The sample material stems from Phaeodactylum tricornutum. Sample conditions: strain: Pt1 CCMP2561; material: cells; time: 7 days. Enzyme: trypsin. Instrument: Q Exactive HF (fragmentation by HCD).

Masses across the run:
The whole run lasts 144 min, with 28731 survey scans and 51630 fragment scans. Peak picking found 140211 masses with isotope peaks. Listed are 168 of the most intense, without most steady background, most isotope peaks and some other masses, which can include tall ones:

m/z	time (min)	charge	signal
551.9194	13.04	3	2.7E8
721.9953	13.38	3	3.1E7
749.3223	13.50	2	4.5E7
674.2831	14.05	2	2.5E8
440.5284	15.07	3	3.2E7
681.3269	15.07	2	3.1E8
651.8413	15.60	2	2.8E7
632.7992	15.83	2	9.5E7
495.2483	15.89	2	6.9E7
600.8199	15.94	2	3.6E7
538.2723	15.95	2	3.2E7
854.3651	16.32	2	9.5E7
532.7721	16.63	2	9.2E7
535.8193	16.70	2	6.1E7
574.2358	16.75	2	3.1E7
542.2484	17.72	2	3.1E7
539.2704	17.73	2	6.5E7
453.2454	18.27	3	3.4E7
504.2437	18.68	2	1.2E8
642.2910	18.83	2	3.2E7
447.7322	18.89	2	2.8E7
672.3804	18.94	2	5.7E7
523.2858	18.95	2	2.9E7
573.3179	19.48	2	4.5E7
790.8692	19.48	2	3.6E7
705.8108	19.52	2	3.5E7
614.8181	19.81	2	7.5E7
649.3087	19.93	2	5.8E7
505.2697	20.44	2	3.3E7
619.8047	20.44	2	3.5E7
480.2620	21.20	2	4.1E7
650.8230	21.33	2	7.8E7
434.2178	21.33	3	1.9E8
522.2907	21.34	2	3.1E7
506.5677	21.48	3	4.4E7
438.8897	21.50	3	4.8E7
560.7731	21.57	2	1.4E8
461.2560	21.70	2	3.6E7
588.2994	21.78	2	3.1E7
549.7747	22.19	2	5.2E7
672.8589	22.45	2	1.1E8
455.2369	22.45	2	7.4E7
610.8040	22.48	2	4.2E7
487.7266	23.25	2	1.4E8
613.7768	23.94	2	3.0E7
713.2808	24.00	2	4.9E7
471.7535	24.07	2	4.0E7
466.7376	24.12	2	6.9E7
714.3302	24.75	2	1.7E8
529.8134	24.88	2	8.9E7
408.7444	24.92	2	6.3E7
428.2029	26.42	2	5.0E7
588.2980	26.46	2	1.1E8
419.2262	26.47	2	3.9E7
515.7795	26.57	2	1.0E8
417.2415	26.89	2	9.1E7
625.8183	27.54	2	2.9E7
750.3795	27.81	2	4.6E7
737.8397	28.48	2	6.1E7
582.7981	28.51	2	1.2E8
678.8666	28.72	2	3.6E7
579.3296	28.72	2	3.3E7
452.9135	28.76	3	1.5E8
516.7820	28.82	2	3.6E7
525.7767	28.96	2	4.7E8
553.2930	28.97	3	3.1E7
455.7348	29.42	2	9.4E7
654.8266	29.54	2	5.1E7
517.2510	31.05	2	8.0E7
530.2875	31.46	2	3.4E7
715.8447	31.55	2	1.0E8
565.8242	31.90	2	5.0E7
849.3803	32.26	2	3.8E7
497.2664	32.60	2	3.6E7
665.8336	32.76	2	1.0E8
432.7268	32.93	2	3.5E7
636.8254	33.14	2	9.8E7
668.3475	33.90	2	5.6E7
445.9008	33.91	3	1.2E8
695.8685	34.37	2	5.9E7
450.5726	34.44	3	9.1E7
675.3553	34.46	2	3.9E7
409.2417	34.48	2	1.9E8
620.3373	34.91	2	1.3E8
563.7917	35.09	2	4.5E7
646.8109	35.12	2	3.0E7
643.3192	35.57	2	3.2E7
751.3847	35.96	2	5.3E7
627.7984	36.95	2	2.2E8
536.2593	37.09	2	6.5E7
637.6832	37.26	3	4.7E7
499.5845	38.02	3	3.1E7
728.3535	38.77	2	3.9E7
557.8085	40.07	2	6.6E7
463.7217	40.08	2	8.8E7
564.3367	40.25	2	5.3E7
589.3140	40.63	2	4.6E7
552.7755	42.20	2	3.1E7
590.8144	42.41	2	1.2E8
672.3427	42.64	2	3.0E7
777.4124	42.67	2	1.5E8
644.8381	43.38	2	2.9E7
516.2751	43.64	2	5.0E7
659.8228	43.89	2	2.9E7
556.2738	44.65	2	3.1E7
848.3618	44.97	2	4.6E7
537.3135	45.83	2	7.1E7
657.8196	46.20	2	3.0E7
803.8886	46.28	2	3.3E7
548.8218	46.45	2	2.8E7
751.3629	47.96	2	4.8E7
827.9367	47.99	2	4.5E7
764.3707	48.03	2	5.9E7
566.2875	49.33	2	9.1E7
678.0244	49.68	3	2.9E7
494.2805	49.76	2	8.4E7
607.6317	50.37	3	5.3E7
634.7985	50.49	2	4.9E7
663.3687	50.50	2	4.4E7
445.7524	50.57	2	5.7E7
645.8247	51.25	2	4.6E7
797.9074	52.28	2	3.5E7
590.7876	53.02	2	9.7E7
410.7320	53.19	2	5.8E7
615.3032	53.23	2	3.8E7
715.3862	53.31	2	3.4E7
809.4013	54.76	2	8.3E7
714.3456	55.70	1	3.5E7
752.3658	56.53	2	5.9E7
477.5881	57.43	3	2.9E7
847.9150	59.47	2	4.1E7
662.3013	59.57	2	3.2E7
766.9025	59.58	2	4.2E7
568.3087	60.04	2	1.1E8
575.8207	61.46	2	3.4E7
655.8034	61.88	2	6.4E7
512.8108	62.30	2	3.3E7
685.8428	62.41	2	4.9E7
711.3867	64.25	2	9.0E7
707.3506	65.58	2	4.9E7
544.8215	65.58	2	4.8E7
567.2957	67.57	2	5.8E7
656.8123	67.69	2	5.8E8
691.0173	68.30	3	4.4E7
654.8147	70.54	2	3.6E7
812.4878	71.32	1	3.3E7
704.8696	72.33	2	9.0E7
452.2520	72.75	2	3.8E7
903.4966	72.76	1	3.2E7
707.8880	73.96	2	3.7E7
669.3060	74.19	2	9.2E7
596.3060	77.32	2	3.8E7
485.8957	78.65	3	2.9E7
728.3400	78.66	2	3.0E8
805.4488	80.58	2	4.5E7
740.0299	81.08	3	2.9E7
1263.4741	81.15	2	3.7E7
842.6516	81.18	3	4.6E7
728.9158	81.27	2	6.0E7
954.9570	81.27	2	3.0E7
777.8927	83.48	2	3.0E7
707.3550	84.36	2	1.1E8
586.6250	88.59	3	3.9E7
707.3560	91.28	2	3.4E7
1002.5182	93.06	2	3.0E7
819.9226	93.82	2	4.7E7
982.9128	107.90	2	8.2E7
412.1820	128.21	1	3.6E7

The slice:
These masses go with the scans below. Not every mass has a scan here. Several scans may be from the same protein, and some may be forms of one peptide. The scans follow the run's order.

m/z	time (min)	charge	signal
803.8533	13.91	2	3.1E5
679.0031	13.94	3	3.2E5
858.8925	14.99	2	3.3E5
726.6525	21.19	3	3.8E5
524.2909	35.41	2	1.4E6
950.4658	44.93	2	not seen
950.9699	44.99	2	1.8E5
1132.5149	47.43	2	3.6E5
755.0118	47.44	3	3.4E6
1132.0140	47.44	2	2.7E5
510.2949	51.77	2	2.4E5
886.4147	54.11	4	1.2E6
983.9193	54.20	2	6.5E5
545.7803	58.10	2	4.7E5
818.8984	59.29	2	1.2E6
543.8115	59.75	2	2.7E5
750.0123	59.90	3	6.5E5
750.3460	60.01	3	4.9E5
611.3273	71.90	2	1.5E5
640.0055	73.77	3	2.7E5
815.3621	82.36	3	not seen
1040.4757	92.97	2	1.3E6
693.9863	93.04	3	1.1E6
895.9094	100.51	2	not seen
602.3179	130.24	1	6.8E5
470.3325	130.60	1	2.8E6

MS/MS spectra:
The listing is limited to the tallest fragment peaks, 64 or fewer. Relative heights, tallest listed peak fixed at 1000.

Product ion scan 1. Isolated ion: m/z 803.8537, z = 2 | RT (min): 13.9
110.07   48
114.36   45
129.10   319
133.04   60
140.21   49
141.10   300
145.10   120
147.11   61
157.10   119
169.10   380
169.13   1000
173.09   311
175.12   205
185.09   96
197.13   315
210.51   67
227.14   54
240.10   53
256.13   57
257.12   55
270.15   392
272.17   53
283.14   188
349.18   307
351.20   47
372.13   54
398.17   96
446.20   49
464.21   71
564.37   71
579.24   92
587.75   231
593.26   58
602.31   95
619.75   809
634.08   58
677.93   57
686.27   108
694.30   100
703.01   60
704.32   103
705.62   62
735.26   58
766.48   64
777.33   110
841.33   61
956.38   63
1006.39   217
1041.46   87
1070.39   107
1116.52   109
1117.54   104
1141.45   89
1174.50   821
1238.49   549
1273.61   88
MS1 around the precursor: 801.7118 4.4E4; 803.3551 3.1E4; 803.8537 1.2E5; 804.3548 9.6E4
Interpreted peaks: {"1174.50": "y11-CH4SO+", "619.75": "y11++", "1238.49": "y11+", "270.15": "b3+", "173.09": "b2+", "349.18": "y3+", "587.75": "y11-CH4SO++", "175.12": "y1+", "283.14": "int PAN", "145.10": "a2+", "777.33": "y7-CH4SO+", "1070.39": "y9+", "694.30": "y6+", "398.17": "int PAND", "1141.45": "y10+", "464.21": "y4+", "956.38": "y8+", "841.33": "y7+", "593.26": "y5+", "446.20": "y4-H2O+", "351.20": "b4-H2O+"}
Possible identities:
- TAPVPANDM(ox)TEDSSR (0.99)

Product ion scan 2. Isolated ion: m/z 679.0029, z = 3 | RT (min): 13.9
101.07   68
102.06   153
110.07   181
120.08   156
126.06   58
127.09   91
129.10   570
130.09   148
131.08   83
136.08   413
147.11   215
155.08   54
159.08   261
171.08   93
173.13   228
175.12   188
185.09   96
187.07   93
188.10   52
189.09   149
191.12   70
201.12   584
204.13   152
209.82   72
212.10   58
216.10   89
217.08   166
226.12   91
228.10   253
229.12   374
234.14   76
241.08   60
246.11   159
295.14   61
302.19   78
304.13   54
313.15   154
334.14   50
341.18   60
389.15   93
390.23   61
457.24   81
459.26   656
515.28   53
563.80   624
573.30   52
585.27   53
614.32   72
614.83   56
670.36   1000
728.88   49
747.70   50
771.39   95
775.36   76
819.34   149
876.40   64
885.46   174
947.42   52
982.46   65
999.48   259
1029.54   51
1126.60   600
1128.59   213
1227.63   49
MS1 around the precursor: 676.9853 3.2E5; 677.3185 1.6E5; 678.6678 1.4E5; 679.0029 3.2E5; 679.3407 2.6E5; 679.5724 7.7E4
Interpreted peaks: {"670.36": "y6+", "563.80": "y11++", "1126.60": "y11+", "201.12": "a2+", "136.08": "imm. Y", "229.12": "b2+", "175.12": "y1+", "102.06": "imm. E", "457.24": "int PGSSK", "614.32": "y12++", "101.07": "imm. Q", "515.28": "y10++", "1029.54": "y10+", "728.88": "y15++", "1227.63": "y12+"}
Possible identities:
- VEEGYGATTPGSSKPAAQQR isolated at M+1 (0.90)

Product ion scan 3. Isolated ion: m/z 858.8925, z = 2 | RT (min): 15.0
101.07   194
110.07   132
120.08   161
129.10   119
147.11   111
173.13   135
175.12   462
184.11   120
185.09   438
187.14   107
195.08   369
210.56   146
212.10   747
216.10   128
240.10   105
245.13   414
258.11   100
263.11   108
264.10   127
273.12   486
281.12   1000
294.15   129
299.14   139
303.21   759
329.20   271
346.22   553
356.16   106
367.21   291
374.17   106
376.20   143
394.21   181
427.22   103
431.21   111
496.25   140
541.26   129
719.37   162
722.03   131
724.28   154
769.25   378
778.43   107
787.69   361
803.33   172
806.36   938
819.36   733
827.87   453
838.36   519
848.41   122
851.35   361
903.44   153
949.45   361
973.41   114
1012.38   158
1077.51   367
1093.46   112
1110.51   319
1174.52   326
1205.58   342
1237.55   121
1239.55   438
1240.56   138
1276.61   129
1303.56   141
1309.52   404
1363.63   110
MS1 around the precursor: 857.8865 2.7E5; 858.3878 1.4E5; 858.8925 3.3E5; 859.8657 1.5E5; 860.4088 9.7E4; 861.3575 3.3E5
Interpreted peaks: {"281.12": "b3-H2O+", "212.10": "b2+", "195.08": "b2-NH3+", "1174.52": "y11+", "1110.51": "y11-CH4SO+", "367.21": "y3-CH4SO+", "394.21": "b4-H2O+", "803.33": "y6+", "1303.56": "y12+", "496.25": "y4-CH4SO+", "299.14": "b3+", "110.07": "imm. H", "541.26": "b5+", "294.15": "y2+", "184.11": "a2+", "129.10": "y1-H2O+", "147.11": "y1+", "431.21": "y3+", "427.22": "int PSIE"}
Possible identities:
- NPSIEGGSGINEEHM(ox)K isolated at M+2 (0.99)

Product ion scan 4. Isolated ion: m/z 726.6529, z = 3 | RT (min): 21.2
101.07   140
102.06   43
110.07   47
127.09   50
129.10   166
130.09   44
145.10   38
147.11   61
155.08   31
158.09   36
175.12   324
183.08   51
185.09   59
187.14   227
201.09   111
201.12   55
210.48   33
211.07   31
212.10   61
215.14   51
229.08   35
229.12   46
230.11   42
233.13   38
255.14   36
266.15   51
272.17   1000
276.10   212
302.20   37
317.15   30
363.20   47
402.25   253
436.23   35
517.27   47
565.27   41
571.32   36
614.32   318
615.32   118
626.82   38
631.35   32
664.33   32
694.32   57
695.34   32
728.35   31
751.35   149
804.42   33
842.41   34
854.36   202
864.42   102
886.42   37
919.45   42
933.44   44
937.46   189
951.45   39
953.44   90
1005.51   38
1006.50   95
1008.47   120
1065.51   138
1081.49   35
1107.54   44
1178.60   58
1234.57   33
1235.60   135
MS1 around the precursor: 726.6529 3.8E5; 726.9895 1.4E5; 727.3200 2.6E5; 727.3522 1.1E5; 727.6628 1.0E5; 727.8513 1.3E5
Interpreted peaks: {"272.17": "y2+", "175.12": "y1+", "854.36": "b8+", "101.07": "imm. Q", "615.32": "y5+", "953.44": "b9+", "110.07": "imm. H", "102.06": "imm. E", "565.27": "b5+", "158.09": "y1-NH3+", "255.14": "y2-NH3+", "436.23": "b4+", "1081.49": "b10+"}
Possible identities:
- HGIQESSDVQM(ox)SM(ox)TDIDPR (0.90)

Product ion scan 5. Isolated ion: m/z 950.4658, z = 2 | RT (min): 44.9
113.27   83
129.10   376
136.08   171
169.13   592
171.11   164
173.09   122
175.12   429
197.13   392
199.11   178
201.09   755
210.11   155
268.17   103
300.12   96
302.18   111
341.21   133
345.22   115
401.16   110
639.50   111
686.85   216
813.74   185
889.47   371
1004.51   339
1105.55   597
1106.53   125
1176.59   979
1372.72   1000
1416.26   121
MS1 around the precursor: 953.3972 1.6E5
Interpreted peaks: {"1372.72": "y13+", "1176.59": "y11+", "201.09": "b2+", "1105.55": "y10+", "169.13": "int PV-CO", "175.12": "y1+", "197.13": "int PV", "889.47": "y8+", "1004.51": "y9+", "686.85": "y13++", "199.11": "int PT", "171.11": "int VA", "173.09": "a2+", "345.22": "y3+", "268.17": "int PVA"}
Possible identities:
- AEEPTPVATDNSLTEVAR (0.90)

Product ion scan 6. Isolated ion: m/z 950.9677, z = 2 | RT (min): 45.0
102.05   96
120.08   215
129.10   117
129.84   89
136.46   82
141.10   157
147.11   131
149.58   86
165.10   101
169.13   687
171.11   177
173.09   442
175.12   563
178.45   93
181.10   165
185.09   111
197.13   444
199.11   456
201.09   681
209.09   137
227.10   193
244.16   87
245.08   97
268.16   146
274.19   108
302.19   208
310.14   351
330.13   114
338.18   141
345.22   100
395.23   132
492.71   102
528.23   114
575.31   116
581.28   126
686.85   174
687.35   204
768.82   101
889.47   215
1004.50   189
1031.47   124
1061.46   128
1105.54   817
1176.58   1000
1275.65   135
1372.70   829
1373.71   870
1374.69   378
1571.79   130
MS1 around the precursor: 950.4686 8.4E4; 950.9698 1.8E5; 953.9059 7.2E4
Interpreted peaks: {"1176.58": "y11+", "1373.71": "y13+ isotope", "1372.70": "y13+", "1105.54": "y10+", "169.13": "int PV-CO", "201.09": "b2+", "175.12": "y1+", "199.11": "int PT", "197.13": "int PV", "173.09": "a2+", "889.47": "y8+", "687.35": "y13++ isotope", "227.10": "int EP", "1004.50": "y9+", "171.11": "int VA", "686.85": "y13++", "181.10": "int PT-H2O", "268.16": "int PVA", "209.09": "int EP-H2O", "1275.65": "y12+", "395.23": "int PTPV", "575.31": "y5+", "330.13": "b3+", "528.23": "b5+", "345.22": "y3+", "102.05": "imm. E"}
Possible identities:
- AEEPTPVATDNSLTEVAR isolated at M+1 (0.99)

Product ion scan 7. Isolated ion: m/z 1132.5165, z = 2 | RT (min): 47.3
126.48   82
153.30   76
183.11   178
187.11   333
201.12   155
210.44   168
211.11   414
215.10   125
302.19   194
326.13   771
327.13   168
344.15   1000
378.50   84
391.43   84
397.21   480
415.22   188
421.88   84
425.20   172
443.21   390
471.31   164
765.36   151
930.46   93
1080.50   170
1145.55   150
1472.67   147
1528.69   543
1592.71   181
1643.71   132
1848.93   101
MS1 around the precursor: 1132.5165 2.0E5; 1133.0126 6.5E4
Interpreted peaks: {"344.15": "b3+", "326.13": "b3-H2O+", "211.11": "b2-H2O+", "443.21": "b4+", "187.11": "int VD-CO", "415.22": "a4+", "1592.71": "y14+", "425.20": "b4-H2O+", "1080.50": "y9+", "471.31": "y4+", "201.12": "a2+", "215.10": "int VD"}
Possible identities:
- EVDVLDGPNDEGEM(ox)FERPAK isolated at M+1 (0.90)

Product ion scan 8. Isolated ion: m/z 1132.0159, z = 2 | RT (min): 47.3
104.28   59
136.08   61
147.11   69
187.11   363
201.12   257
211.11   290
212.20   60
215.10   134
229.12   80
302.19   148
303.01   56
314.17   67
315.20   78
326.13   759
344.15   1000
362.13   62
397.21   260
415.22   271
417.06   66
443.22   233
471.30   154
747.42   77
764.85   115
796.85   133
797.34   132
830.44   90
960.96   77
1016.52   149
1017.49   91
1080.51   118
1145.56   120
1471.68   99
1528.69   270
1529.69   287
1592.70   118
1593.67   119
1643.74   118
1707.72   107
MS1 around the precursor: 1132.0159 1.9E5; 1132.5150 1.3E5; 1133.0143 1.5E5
Interpreted peaks: {"344.15": "b3+", "326.13": "b3-H2O+", "187.11": "int VD-CO", "211.11": "b2-H2O+", "415.22": "a4+", "201.12": "a2+", "443.22": "b4+", "471.30": "y4+", "1016.52": "y9-CH4SO+", "215.10": "int VD", "796.85": "y14++", "1145.56": "y10-CH4SO+", "1080.51": "y9+", "1592.70": "y14+", "1707.72": "y15+", "1471.68": "y13-CH4SO+", "229.12": "b2+", "315.20": "y3+", "747.42": "y6+", "147.11": "y1+", "314.17": "int VDV"}
Possible identities:
- EVDVLDGPNDEGEM(ox)FERPAK (0.99)

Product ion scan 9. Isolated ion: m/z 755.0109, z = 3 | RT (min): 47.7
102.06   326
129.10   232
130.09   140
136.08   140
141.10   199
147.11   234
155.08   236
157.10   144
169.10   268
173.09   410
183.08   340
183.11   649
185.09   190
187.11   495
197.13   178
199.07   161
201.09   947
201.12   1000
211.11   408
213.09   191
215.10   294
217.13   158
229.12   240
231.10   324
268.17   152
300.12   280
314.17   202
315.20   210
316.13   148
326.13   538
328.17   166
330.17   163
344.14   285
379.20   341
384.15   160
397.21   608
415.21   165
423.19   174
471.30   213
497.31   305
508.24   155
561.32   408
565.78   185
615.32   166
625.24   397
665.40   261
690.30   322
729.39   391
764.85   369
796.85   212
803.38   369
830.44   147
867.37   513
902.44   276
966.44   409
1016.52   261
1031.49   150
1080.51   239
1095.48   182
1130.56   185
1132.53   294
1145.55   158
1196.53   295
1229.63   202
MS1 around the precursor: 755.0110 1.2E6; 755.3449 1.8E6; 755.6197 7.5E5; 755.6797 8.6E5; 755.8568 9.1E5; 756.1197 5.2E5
Same neutral mass as scan 8, in a different charge state and at about the same time. The peaks in common include scan 8's b2+, b3+, y1+, y3+, y4+, y9+ and y14++.
Interpreted peaks: {"201.12": "a2+", "326.13": "b3-H2O+", "211.11": "b2-H2O+", "764.85": "y14-CH4SO++", "102.06": "a1+", "344.14": "b3+", "229.12": "b2+", "1080.51": "y9+", "147.11": "y1+", "129.10": "y1-H2O+", "471.30": "y4+", "796.85": "y14++", "315.20": "y3+", "314.17": "int VDV", "384.15": "int DGPN", "1145.55": "y10-CH4SO+", "130.09": "y1-NH3+"}
Possible identities:
- EVDVLDGPNDEGEM(ox)FERPAK (0.90)

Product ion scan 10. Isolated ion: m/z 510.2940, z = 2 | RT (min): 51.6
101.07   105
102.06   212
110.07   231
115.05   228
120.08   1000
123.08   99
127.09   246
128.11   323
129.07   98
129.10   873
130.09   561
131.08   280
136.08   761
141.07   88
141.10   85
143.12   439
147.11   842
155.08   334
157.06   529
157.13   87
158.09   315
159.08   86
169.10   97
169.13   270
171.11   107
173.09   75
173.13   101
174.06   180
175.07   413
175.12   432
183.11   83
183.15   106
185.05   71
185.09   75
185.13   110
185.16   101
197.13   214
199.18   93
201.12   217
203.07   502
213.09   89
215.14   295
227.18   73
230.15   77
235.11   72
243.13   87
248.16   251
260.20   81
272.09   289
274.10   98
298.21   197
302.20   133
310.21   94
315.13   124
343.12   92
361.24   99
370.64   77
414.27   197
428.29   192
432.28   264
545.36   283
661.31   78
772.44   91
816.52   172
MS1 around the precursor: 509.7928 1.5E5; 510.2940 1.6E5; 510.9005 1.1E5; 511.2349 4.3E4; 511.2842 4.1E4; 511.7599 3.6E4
Interpreted peaks: {"129.10": "y1-H2O+", "147.11": "y1+", "130.09": "y1-NH3+", "203.07": "b2+", "175.07": "a2+", "272.09": "b3-H2O+", "545.36": "y5+", "432.28": "y4+", "248.16": "y2+", "414.27": "y4-H2O+", "298.21": "int ALL", "816.52": "y8+", "361.24": "y3+", "274.10": "int DSA", "343.12": "b4-H2O+", "230.15": "y2-H2O+", "185.05": "b2-H2O+"}
Possible identities:
- SDSALLALTK isolated at M+1 (0.99)

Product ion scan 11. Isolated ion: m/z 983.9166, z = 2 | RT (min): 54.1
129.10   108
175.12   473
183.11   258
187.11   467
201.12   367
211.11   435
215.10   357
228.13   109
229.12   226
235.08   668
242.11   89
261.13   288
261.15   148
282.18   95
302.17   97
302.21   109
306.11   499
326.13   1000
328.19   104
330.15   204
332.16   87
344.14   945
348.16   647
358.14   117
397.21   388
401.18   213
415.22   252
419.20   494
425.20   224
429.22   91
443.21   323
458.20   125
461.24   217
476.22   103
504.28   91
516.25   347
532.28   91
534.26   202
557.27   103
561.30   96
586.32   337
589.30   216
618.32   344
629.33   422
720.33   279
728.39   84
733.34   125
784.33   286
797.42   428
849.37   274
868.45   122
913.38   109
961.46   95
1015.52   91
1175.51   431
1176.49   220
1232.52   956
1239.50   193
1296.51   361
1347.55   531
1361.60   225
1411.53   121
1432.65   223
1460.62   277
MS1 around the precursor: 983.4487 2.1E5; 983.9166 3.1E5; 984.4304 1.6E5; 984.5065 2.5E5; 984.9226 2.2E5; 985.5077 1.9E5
Against scan 9, this peptide measures about 296.19 Da lighter. The peaks in common include that scan's b2+ and b3+. Shifted by that mass: that scan's y9+ to 784.33 (y6+ here).
Interpreted peaks: {"326.13": "b3-H2O+", "1232.52": "y11-CH4SO+", "344.14": "b3+", "175.12": "y1+", "211.11": "b2-H2O+", "201.12": "a2+", "1296.51": "y11+", "443.21": "b4+", "784.33": "y6+", "720.33": "y6-CH4SO+", "1460.62": "y13-CH4SO+", "849.37": "y7-CH4SO+", "415.22": "a4+", "229.12": "b2+", "425.20": "b4-H2O+", "1239.50": "y10+", "1411.53": "y12+", "913.38": "y7+", "328.19": "int DVL"}
Possible identities:
- EVDVLDGPNDEGEM(ox)FER (0.99)

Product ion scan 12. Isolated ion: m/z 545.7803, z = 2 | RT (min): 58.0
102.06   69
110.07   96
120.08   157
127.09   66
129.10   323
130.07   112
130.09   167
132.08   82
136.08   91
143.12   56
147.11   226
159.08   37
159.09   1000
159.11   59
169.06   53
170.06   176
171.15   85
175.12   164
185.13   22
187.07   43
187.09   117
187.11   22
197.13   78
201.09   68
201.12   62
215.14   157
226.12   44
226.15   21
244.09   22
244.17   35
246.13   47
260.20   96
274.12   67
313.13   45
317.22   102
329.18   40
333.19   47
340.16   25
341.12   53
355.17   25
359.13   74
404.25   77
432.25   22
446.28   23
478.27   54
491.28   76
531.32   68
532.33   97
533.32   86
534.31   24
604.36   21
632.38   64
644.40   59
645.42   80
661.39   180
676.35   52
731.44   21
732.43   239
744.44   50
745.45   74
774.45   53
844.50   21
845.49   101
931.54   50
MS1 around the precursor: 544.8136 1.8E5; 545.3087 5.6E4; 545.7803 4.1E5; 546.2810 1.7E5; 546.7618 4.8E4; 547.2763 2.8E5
Interpreted peaks: {"159.09": "imm. W", "129.10": "y1-H2O+", "732.43": "y8+", "147.11": "y1+", "661.39": "y7+", "130.09": "y1-NH3+", "317.22": "y3+", "260.20": "y2+", "404.25": "y4+", "491.28": "y5+", "359.13": "b3+", "341.12": "b3-H2O+", "329.18": "int AGLS", "604.36": "y6+"}
Possible identities:
- DGWAGLSSGLK (0.99)

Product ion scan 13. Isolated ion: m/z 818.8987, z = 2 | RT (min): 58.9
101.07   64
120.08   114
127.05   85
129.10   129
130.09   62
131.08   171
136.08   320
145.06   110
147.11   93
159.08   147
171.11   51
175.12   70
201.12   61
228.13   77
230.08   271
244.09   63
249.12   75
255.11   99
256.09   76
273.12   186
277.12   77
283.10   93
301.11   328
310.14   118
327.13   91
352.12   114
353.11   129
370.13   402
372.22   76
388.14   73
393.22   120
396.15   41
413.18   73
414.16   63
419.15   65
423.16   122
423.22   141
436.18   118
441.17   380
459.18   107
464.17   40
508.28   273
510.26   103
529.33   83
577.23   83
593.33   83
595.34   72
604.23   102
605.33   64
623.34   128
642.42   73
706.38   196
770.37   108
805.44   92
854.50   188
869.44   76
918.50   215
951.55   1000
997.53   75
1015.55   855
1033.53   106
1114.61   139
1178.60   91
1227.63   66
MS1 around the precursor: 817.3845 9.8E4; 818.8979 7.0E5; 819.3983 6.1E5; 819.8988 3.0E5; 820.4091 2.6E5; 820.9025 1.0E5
Interpreted peaks: {"951.55": "y9-CH4SO+", "1015.55": "y9+", "370.13": "b5-H2O+", "441.17": "b6-H2O+", "301.11": "int AN(deam)GG", "136.08": "imm. Y", "508.28": "y9++", "230.08": "int N(deam)GG", "918.50": "y8+", "854.50": "y8-CH4SO+", "131.08": "a2+", "159.08": "b2+", "423.22": "int PPDL", "1114.61": "y10-CH4SO+", "129.10": "y1-H2O+", "393.22": "y3+", "310.14": "int PPD", "459.18": "b6+", "510.26": "int PPDLS", "604.23": "b7-H2O+", "147.11": "y1+", "1178.60": "y10+", "529.33": "y5-CH4SO+", "593.33": "y5+", "256.09": "b3-H2O+", "997.53": "y9-H2O+", "642.42": "y6-CH4SO+", "388.14": "b5+", "244.09": "int AN(deam)G", "130.09": "y1-NH3+"}
Possible identities:
- SAN(deam)GGAYPPDLSLM(ox)VK (0.30)
- other (0.70)

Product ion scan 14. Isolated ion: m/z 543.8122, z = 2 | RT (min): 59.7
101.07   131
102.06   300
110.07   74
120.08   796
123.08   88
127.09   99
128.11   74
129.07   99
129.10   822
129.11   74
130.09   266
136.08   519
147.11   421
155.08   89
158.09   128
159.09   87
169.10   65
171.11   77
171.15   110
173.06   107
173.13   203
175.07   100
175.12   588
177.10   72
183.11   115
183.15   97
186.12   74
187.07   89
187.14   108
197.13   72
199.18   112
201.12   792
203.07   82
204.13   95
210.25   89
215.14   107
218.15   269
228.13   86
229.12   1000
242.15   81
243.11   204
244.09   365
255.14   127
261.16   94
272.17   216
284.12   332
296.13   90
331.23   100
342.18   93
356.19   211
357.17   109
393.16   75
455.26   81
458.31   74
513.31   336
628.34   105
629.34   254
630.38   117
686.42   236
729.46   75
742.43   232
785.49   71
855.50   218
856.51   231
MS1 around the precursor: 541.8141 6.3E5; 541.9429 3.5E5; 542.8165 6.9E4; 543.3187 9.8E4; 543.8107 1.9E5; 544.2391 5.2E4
Interpreted peaks: {"129.10": "y1-H2O+", "201.12": "y2-NH3+", "147.11": "y1+", "284.12": "b3-H2O+", "218.15": "y2+", "130.09": "y1-NH3+", "686.42": "y6+", "356.19": "int NQL", "101.07": "imm. Q", "331.23": "y3+", "175.07": "a2+", "342.18": "int VNQ", "203.07": "b2+", "455.26": "int VNQL", "785.49": "y7+"}
Possible identities:
- DSVVNQLLAK (0.99)

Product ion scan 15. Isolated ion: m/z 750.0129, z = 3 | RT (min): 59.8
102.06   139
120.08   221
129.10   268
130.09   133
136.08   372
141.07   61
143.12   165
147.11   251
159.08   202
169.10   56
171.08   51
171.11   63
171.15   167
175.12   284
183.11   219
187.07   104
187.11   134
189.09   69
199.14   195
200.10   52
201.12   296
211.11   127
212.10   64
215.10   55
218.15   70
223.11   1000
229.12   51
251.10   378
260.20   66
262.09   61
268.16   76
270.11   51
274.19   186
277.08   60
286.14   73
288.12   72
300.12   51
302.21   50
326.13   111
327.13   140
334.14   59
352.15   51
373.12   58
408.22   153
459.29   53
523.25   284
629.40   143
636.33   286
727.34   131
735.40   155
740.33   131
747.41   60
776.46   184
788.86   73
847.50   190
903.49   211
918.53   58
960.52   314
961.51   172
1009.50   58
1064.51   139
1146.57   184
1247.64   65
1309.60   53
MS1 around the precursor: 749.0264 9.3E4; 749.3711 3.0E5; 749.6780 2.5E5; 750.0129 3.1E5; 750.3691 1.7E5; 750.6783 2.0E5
Interpreted peaks: {"201.12": "a2+", "129.10": "y1-H2O+", "147.11": "y1+", "120.08": "imm. F", "102.06": "a1+", "1064.51": "y9+", "130.09": "y1-NH3+", "211.11": "b2-H2O+", "326.13": "b3-H2O+", "788.86": "y14++", "218.15": "y2+", "747.41": "y6+", "229.12": "b2+"}
Possible identities:
- EVDVLDGPNDEGEMFERPAK isolated at M+1 (0.90)

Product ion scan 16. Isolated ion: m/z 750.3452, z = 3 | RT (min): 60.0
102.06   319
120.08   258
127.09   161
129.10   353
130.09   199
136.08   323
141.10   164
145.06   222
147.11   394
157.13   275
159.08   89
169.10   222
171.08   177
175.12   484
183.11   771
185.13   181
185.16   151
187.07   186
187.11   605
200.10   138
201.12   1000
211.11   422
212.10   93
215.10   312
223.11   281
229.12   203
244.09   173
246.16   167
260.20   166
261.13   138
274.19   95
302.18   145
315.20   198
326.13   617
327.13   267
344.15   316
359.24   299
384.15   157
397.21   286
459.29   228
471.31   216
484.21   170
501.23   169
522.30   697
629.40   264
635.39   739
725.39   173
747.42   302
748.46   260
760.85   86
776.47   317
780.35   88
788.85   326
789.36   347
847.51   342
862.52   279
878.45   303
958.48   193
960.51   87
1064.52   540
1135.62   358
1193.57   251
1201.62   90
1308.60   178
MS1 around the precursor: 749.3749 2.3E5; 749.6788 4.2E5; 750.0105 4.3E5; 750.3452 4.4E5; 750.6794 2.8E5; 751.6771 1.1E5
Interpreted peaks: {"201.12": "a2+", "326.13": "b3-H2O+", "1064.52": "y9+", "211.11": "b2-H2O+", "147.11": "y1+", "129.10": "y1-H2O+", "789.36": "y14++", "102.06": "a1+", "344.15": "b3+", "878.45": "y7+", "747.42": "y6+", "120.08": "imm. F", "1193.57": "y10+", "471.31": "y4+", "229.12": "b2+", "130.09": "y1-NH3+", "315.20": "y3+", "1308.60": "y11+", "780.35": "y14-H2O++", "760.85": "y13++"}
Possible identities:
- EVDVLDGPN(deam)DEGEMFERPAK isolated at M+1 (0.45)
- EVDVLDGPNDEGEMFERPAK isolated at M+2 (0.40)
A deamidated peptide is hard to tell from a heavier isotope of the unmodified one.

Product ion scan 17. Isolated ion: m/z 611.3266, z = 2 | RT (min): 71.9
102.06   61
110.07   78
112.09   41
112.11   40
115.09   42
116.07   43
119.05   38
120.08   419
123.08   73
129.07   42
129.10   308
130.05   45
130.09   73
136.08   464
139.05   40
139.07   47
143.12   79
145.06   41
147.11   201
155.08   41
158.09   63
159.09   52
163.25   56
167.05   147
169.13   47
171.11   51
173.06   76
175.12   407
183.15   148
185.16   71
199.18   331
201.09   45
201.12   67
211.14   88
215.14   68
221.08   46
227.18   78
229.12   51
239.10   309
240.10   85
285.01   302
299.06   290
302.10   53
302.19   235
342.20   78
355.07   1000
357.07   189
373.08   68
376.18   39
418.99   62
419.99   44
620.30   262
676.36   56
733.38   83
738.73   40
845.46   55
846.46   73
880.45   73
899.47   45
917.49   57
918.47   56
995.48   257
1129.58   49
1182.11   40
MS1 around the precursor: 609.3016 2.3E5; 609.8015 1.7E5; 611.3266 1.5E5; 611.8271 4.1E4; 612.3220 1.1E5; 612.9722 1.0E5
Interpreted peaks: {"120.08": "imm. F", "175.12": "y1+", "199.18": "a2+", "620.30": "y5+", "995.48": "y8+", "733.38": "y6+", "227.18": "b2+", "342.20": "b3+", "880.45": "y7+", "158.09": "y1-NH3+", "102.06": "imm. E", "112.09": "imm. R-NH3"}
Possible identities:
- ILDFLTEQSR (0.99)

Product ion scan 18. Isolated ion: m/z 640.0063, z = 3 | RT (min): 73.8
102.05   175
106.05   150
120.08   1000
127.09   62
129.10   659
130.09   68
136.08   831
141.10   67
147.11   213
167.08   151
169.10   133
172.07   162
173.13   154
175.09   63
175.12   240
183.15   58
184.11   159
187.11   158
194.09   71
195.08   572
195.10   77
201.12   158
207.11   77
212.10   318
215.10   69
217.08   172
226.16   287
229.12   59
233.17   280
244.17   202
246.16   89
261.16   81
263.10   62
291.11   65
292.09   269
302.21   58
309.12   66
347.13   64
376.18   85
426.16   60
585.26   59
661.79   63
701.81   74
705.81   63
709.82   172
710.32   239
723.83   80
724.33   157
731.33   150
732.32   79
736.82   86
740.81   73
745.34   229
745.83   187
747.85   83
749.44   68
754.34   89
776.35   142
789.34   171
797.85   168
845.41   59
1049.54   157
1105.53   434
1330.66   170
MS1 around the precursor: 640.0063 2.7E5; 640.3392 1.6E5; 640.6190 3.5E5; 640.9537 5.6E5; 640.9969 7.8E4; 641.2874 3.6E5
Interpreted peaks: {"120.08": "imm. F", "136.08": "imm. Y", "1105.53": "y9+", "233.17": "a2+", "175.12": "y1+", "102.05": "imm. E", "1330.66": "y11+", "376.18": "b3+", "261.16": "b2+", "732.32": "y6+", "845.41": "y7+"}
Possible identities:
- LFDVLPKPYLNEEQGR (0.90)

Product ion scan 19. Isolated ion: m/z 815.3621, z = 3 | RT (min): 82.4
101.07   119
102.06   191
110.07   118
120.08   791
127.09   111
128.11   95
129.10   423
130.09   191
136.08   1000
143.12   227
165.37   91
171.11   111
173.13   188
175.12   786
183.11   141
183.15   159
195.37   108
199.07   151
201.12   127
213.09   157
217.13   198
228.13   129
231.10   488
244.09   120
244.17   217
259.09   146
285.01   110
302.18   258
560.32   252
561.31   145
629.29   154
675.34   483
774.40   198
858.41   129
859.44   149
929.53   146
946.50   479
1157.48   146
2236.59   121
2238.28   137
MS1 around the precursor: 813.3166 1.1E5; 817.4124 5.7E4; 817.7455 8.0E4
Interpreted peaks: none made
Possible identities: none found

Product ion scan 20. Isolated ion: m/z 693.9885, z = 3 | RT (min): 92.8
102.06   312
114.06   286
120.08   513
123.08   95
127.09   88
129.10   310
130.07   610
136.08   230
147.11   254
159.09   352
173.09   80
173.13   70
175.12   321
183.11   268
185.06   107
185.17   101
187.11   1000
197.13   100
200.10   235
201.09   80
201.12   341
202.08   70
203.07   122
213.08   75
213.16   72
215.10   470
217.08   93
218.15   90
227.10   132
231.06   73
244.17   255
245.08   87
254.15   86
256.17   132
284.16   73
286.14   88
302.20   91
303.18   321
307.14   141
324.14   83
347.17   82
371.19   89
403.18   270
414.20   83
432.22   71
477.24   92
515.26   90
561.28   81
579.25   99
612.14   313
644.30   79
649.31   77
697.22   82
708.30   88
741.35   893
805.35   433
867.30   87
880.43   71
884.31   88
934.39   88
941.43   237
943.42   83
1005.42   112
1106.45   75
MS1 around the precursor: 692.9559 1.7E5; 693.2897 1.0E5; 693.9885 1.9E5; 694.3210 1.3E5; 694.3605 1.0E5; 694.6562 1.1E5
Interpreted peaks: {"187.11": "a2+", "741.35": "y6-CH4SO+", "120.08": "imm. F", "215.10": "b2+", "805.35": "y6+", "159.09": "imm. W", "175.12": "y1+", "303.18": "y2+", "102.06": "imm. E", "403.18": "y6++", "941.43": "y8-CH4SO+", "1005.42": "y8+", "579.25": "y4+", "515.26": "y4-CH4SO+", "934.39": "y7+", "286.14": "b3+", "708.30": "y5+", "414.20": "b4+", "347.17": "int AQF", "561.28": "b5+", "644.30": "y5-CH4SO+", "432.22": "y3+"}
Possible identities:
- DVAQFLNWTAEPEM(ox)EQR (0.99)

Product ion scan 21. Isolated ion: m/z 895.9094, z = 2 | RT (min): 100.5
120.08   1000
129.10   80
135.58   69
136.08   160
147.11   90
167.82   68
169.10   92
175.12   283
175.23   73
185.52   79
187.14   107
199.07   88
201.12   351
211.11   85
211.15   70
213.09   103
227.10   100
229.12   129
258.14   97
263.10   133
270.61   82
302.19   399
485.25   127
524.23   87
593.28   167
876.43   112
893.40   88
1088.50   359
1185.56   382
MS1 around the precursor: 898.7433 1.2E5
Interpreted peaks: {"120.08": "imm. F", "1185.56": "y9+", "1088.50": "y8+", "201.12": "a2+", "175.12": "y1+", "593.28": "y9++", "136.08": "imm. Y", "263.10": "int FD", "229.12": "b2+", "485.25": "y3+", "876.43": "y6+", "213.09": "int PD", "211.11": "b2-H2O+"}
Possible identities:
- EVFDNPPDIYDYFR isolated at M+1 (0.90)

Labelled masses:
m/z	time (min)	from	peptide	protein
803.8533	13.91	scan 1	TAPVPANDM(ox)TEDSSR	Type III pantothenate kinase (B7GD33)
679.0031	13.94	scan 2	VEEGYGATTPGSSKPAAQQR isolated at M+1	E2F2
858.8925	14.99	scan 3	NPSIEGGSGINEEHM(ox)K isolated at M+2	J domain-containing protein (A0A8J9TB96)
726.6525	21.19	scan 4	HGIQESSDVQM(ox)SM(ox)TDIDPR	J domain-containing protein (A0A8J9TB96)
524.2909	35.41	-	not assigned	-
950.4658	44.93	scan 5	AEEPTPVATDNSLTEVAR	E2F2
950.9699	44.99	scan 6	AEEPTPVATDNSLTEVAR isolated at M+1	E2F2
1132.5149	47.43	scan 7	EVDVLDGPNDEGEM(ox)FERPAK isolated at M+1	Cytochrome c domain-containing protein (A0A8J9SJG0)
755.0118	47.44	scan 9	EVDVLDGPNDEGEM(ox)FERPAK	Cytochrome c domain-containing protein (A0A8J9SJG0)
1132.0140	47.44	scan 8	EVDVLDGPNDEGEM(ox)FERPAK	Cytochrome c domain-containing protein (A0A8J9SJG0)
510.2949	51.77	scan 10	SDSALLALTK isolated at M+1	E2F2
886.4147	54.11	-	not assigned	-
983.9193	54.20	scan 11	EVDVLDGPNDEGEM(ox)FER	Cytochrome c domain-containing protein (A0A8J9SJG0)
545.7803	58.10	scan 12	DGWAGLSSGLK	J domain-containing protein (A0A8J9TB96)
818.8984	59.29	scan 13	SAN(deam)GGAYPPDLSLM(ox)VK (only a guess)	Cytochrome c domain-containing protein (A0A8J9SJG0), if the peptide is right
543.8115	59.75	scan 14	DSVVNQLLAK	Vesicle-fusing ATPase (B7FPH3)
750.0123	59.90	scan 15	EVDVLDGPNDEGEMFERPAK isolated at M+1	Cytochrome c domain-containing protein (A0A8J9SJG0)
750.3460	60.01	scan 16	EVDVLDGPN(deam)DEGEMFERPAK isolated at M+1 (uncertain)	Cytochrome c domain-containing protein (A0A8J9SJG0)
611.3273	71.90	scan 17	ILDFLTEQSR	E2F2
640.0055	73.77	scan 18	LFDVLPKPYLNEEQGR	Cytochrome c domain-containing protein (A0A8J9SJG0)
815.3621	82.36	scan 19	not assigned	-
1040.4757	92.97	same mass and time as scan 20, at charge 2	DVAQFLNWTAEPEM(ox)EQR	Cytochrome c domain-containing protein (A0A8J9SJG0)
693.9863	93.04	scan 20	DVAQFLNWTAEPEM(ox)EQR	Cytochrome c domain-containing protein (A0A8J9SJG0)
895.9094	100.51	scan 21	EVFDNPPDIYDYFR isolated at M+1	Vesicle-fusing ATPase (B7FPH3)
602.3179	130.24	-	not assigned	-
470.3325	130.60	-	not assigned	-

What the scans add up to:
- Scans 2, 5, 6, 10 and 17: 4 peptides of E2F/DP family winged-helix DNA-binding domain-containing protein (E2F2, B7G3S6). These scans cover residues 17-36, 197-206, 270-287 and 318-327 of its 753 residues.
- Scans 3, 4 and 12: 3 peptides of J domain-containing protein (PTTT1_LOCUS42844, A0A8J9TB96). These scans cover residues 22-32, 217-235 and 424-439 of its 529 residues.
- Scans 7, 8, 9, 11, 15, 16, 18 and 20: 4 peptides of Cytochrome c domain-containing protein (PTTT1_LOCUS52094, A0A8J9SJG0). These scans cover residues 90-125 and 208-224 of its 264 residues. Scan 13 may belong here too.
- Scans 14 and 21: 2 peptides of Vesicle-fusing ATPase (PHATRDRAFT_42768, B7FPH3). These scans cover residues 346-359 and 406-415 of its 599 residues.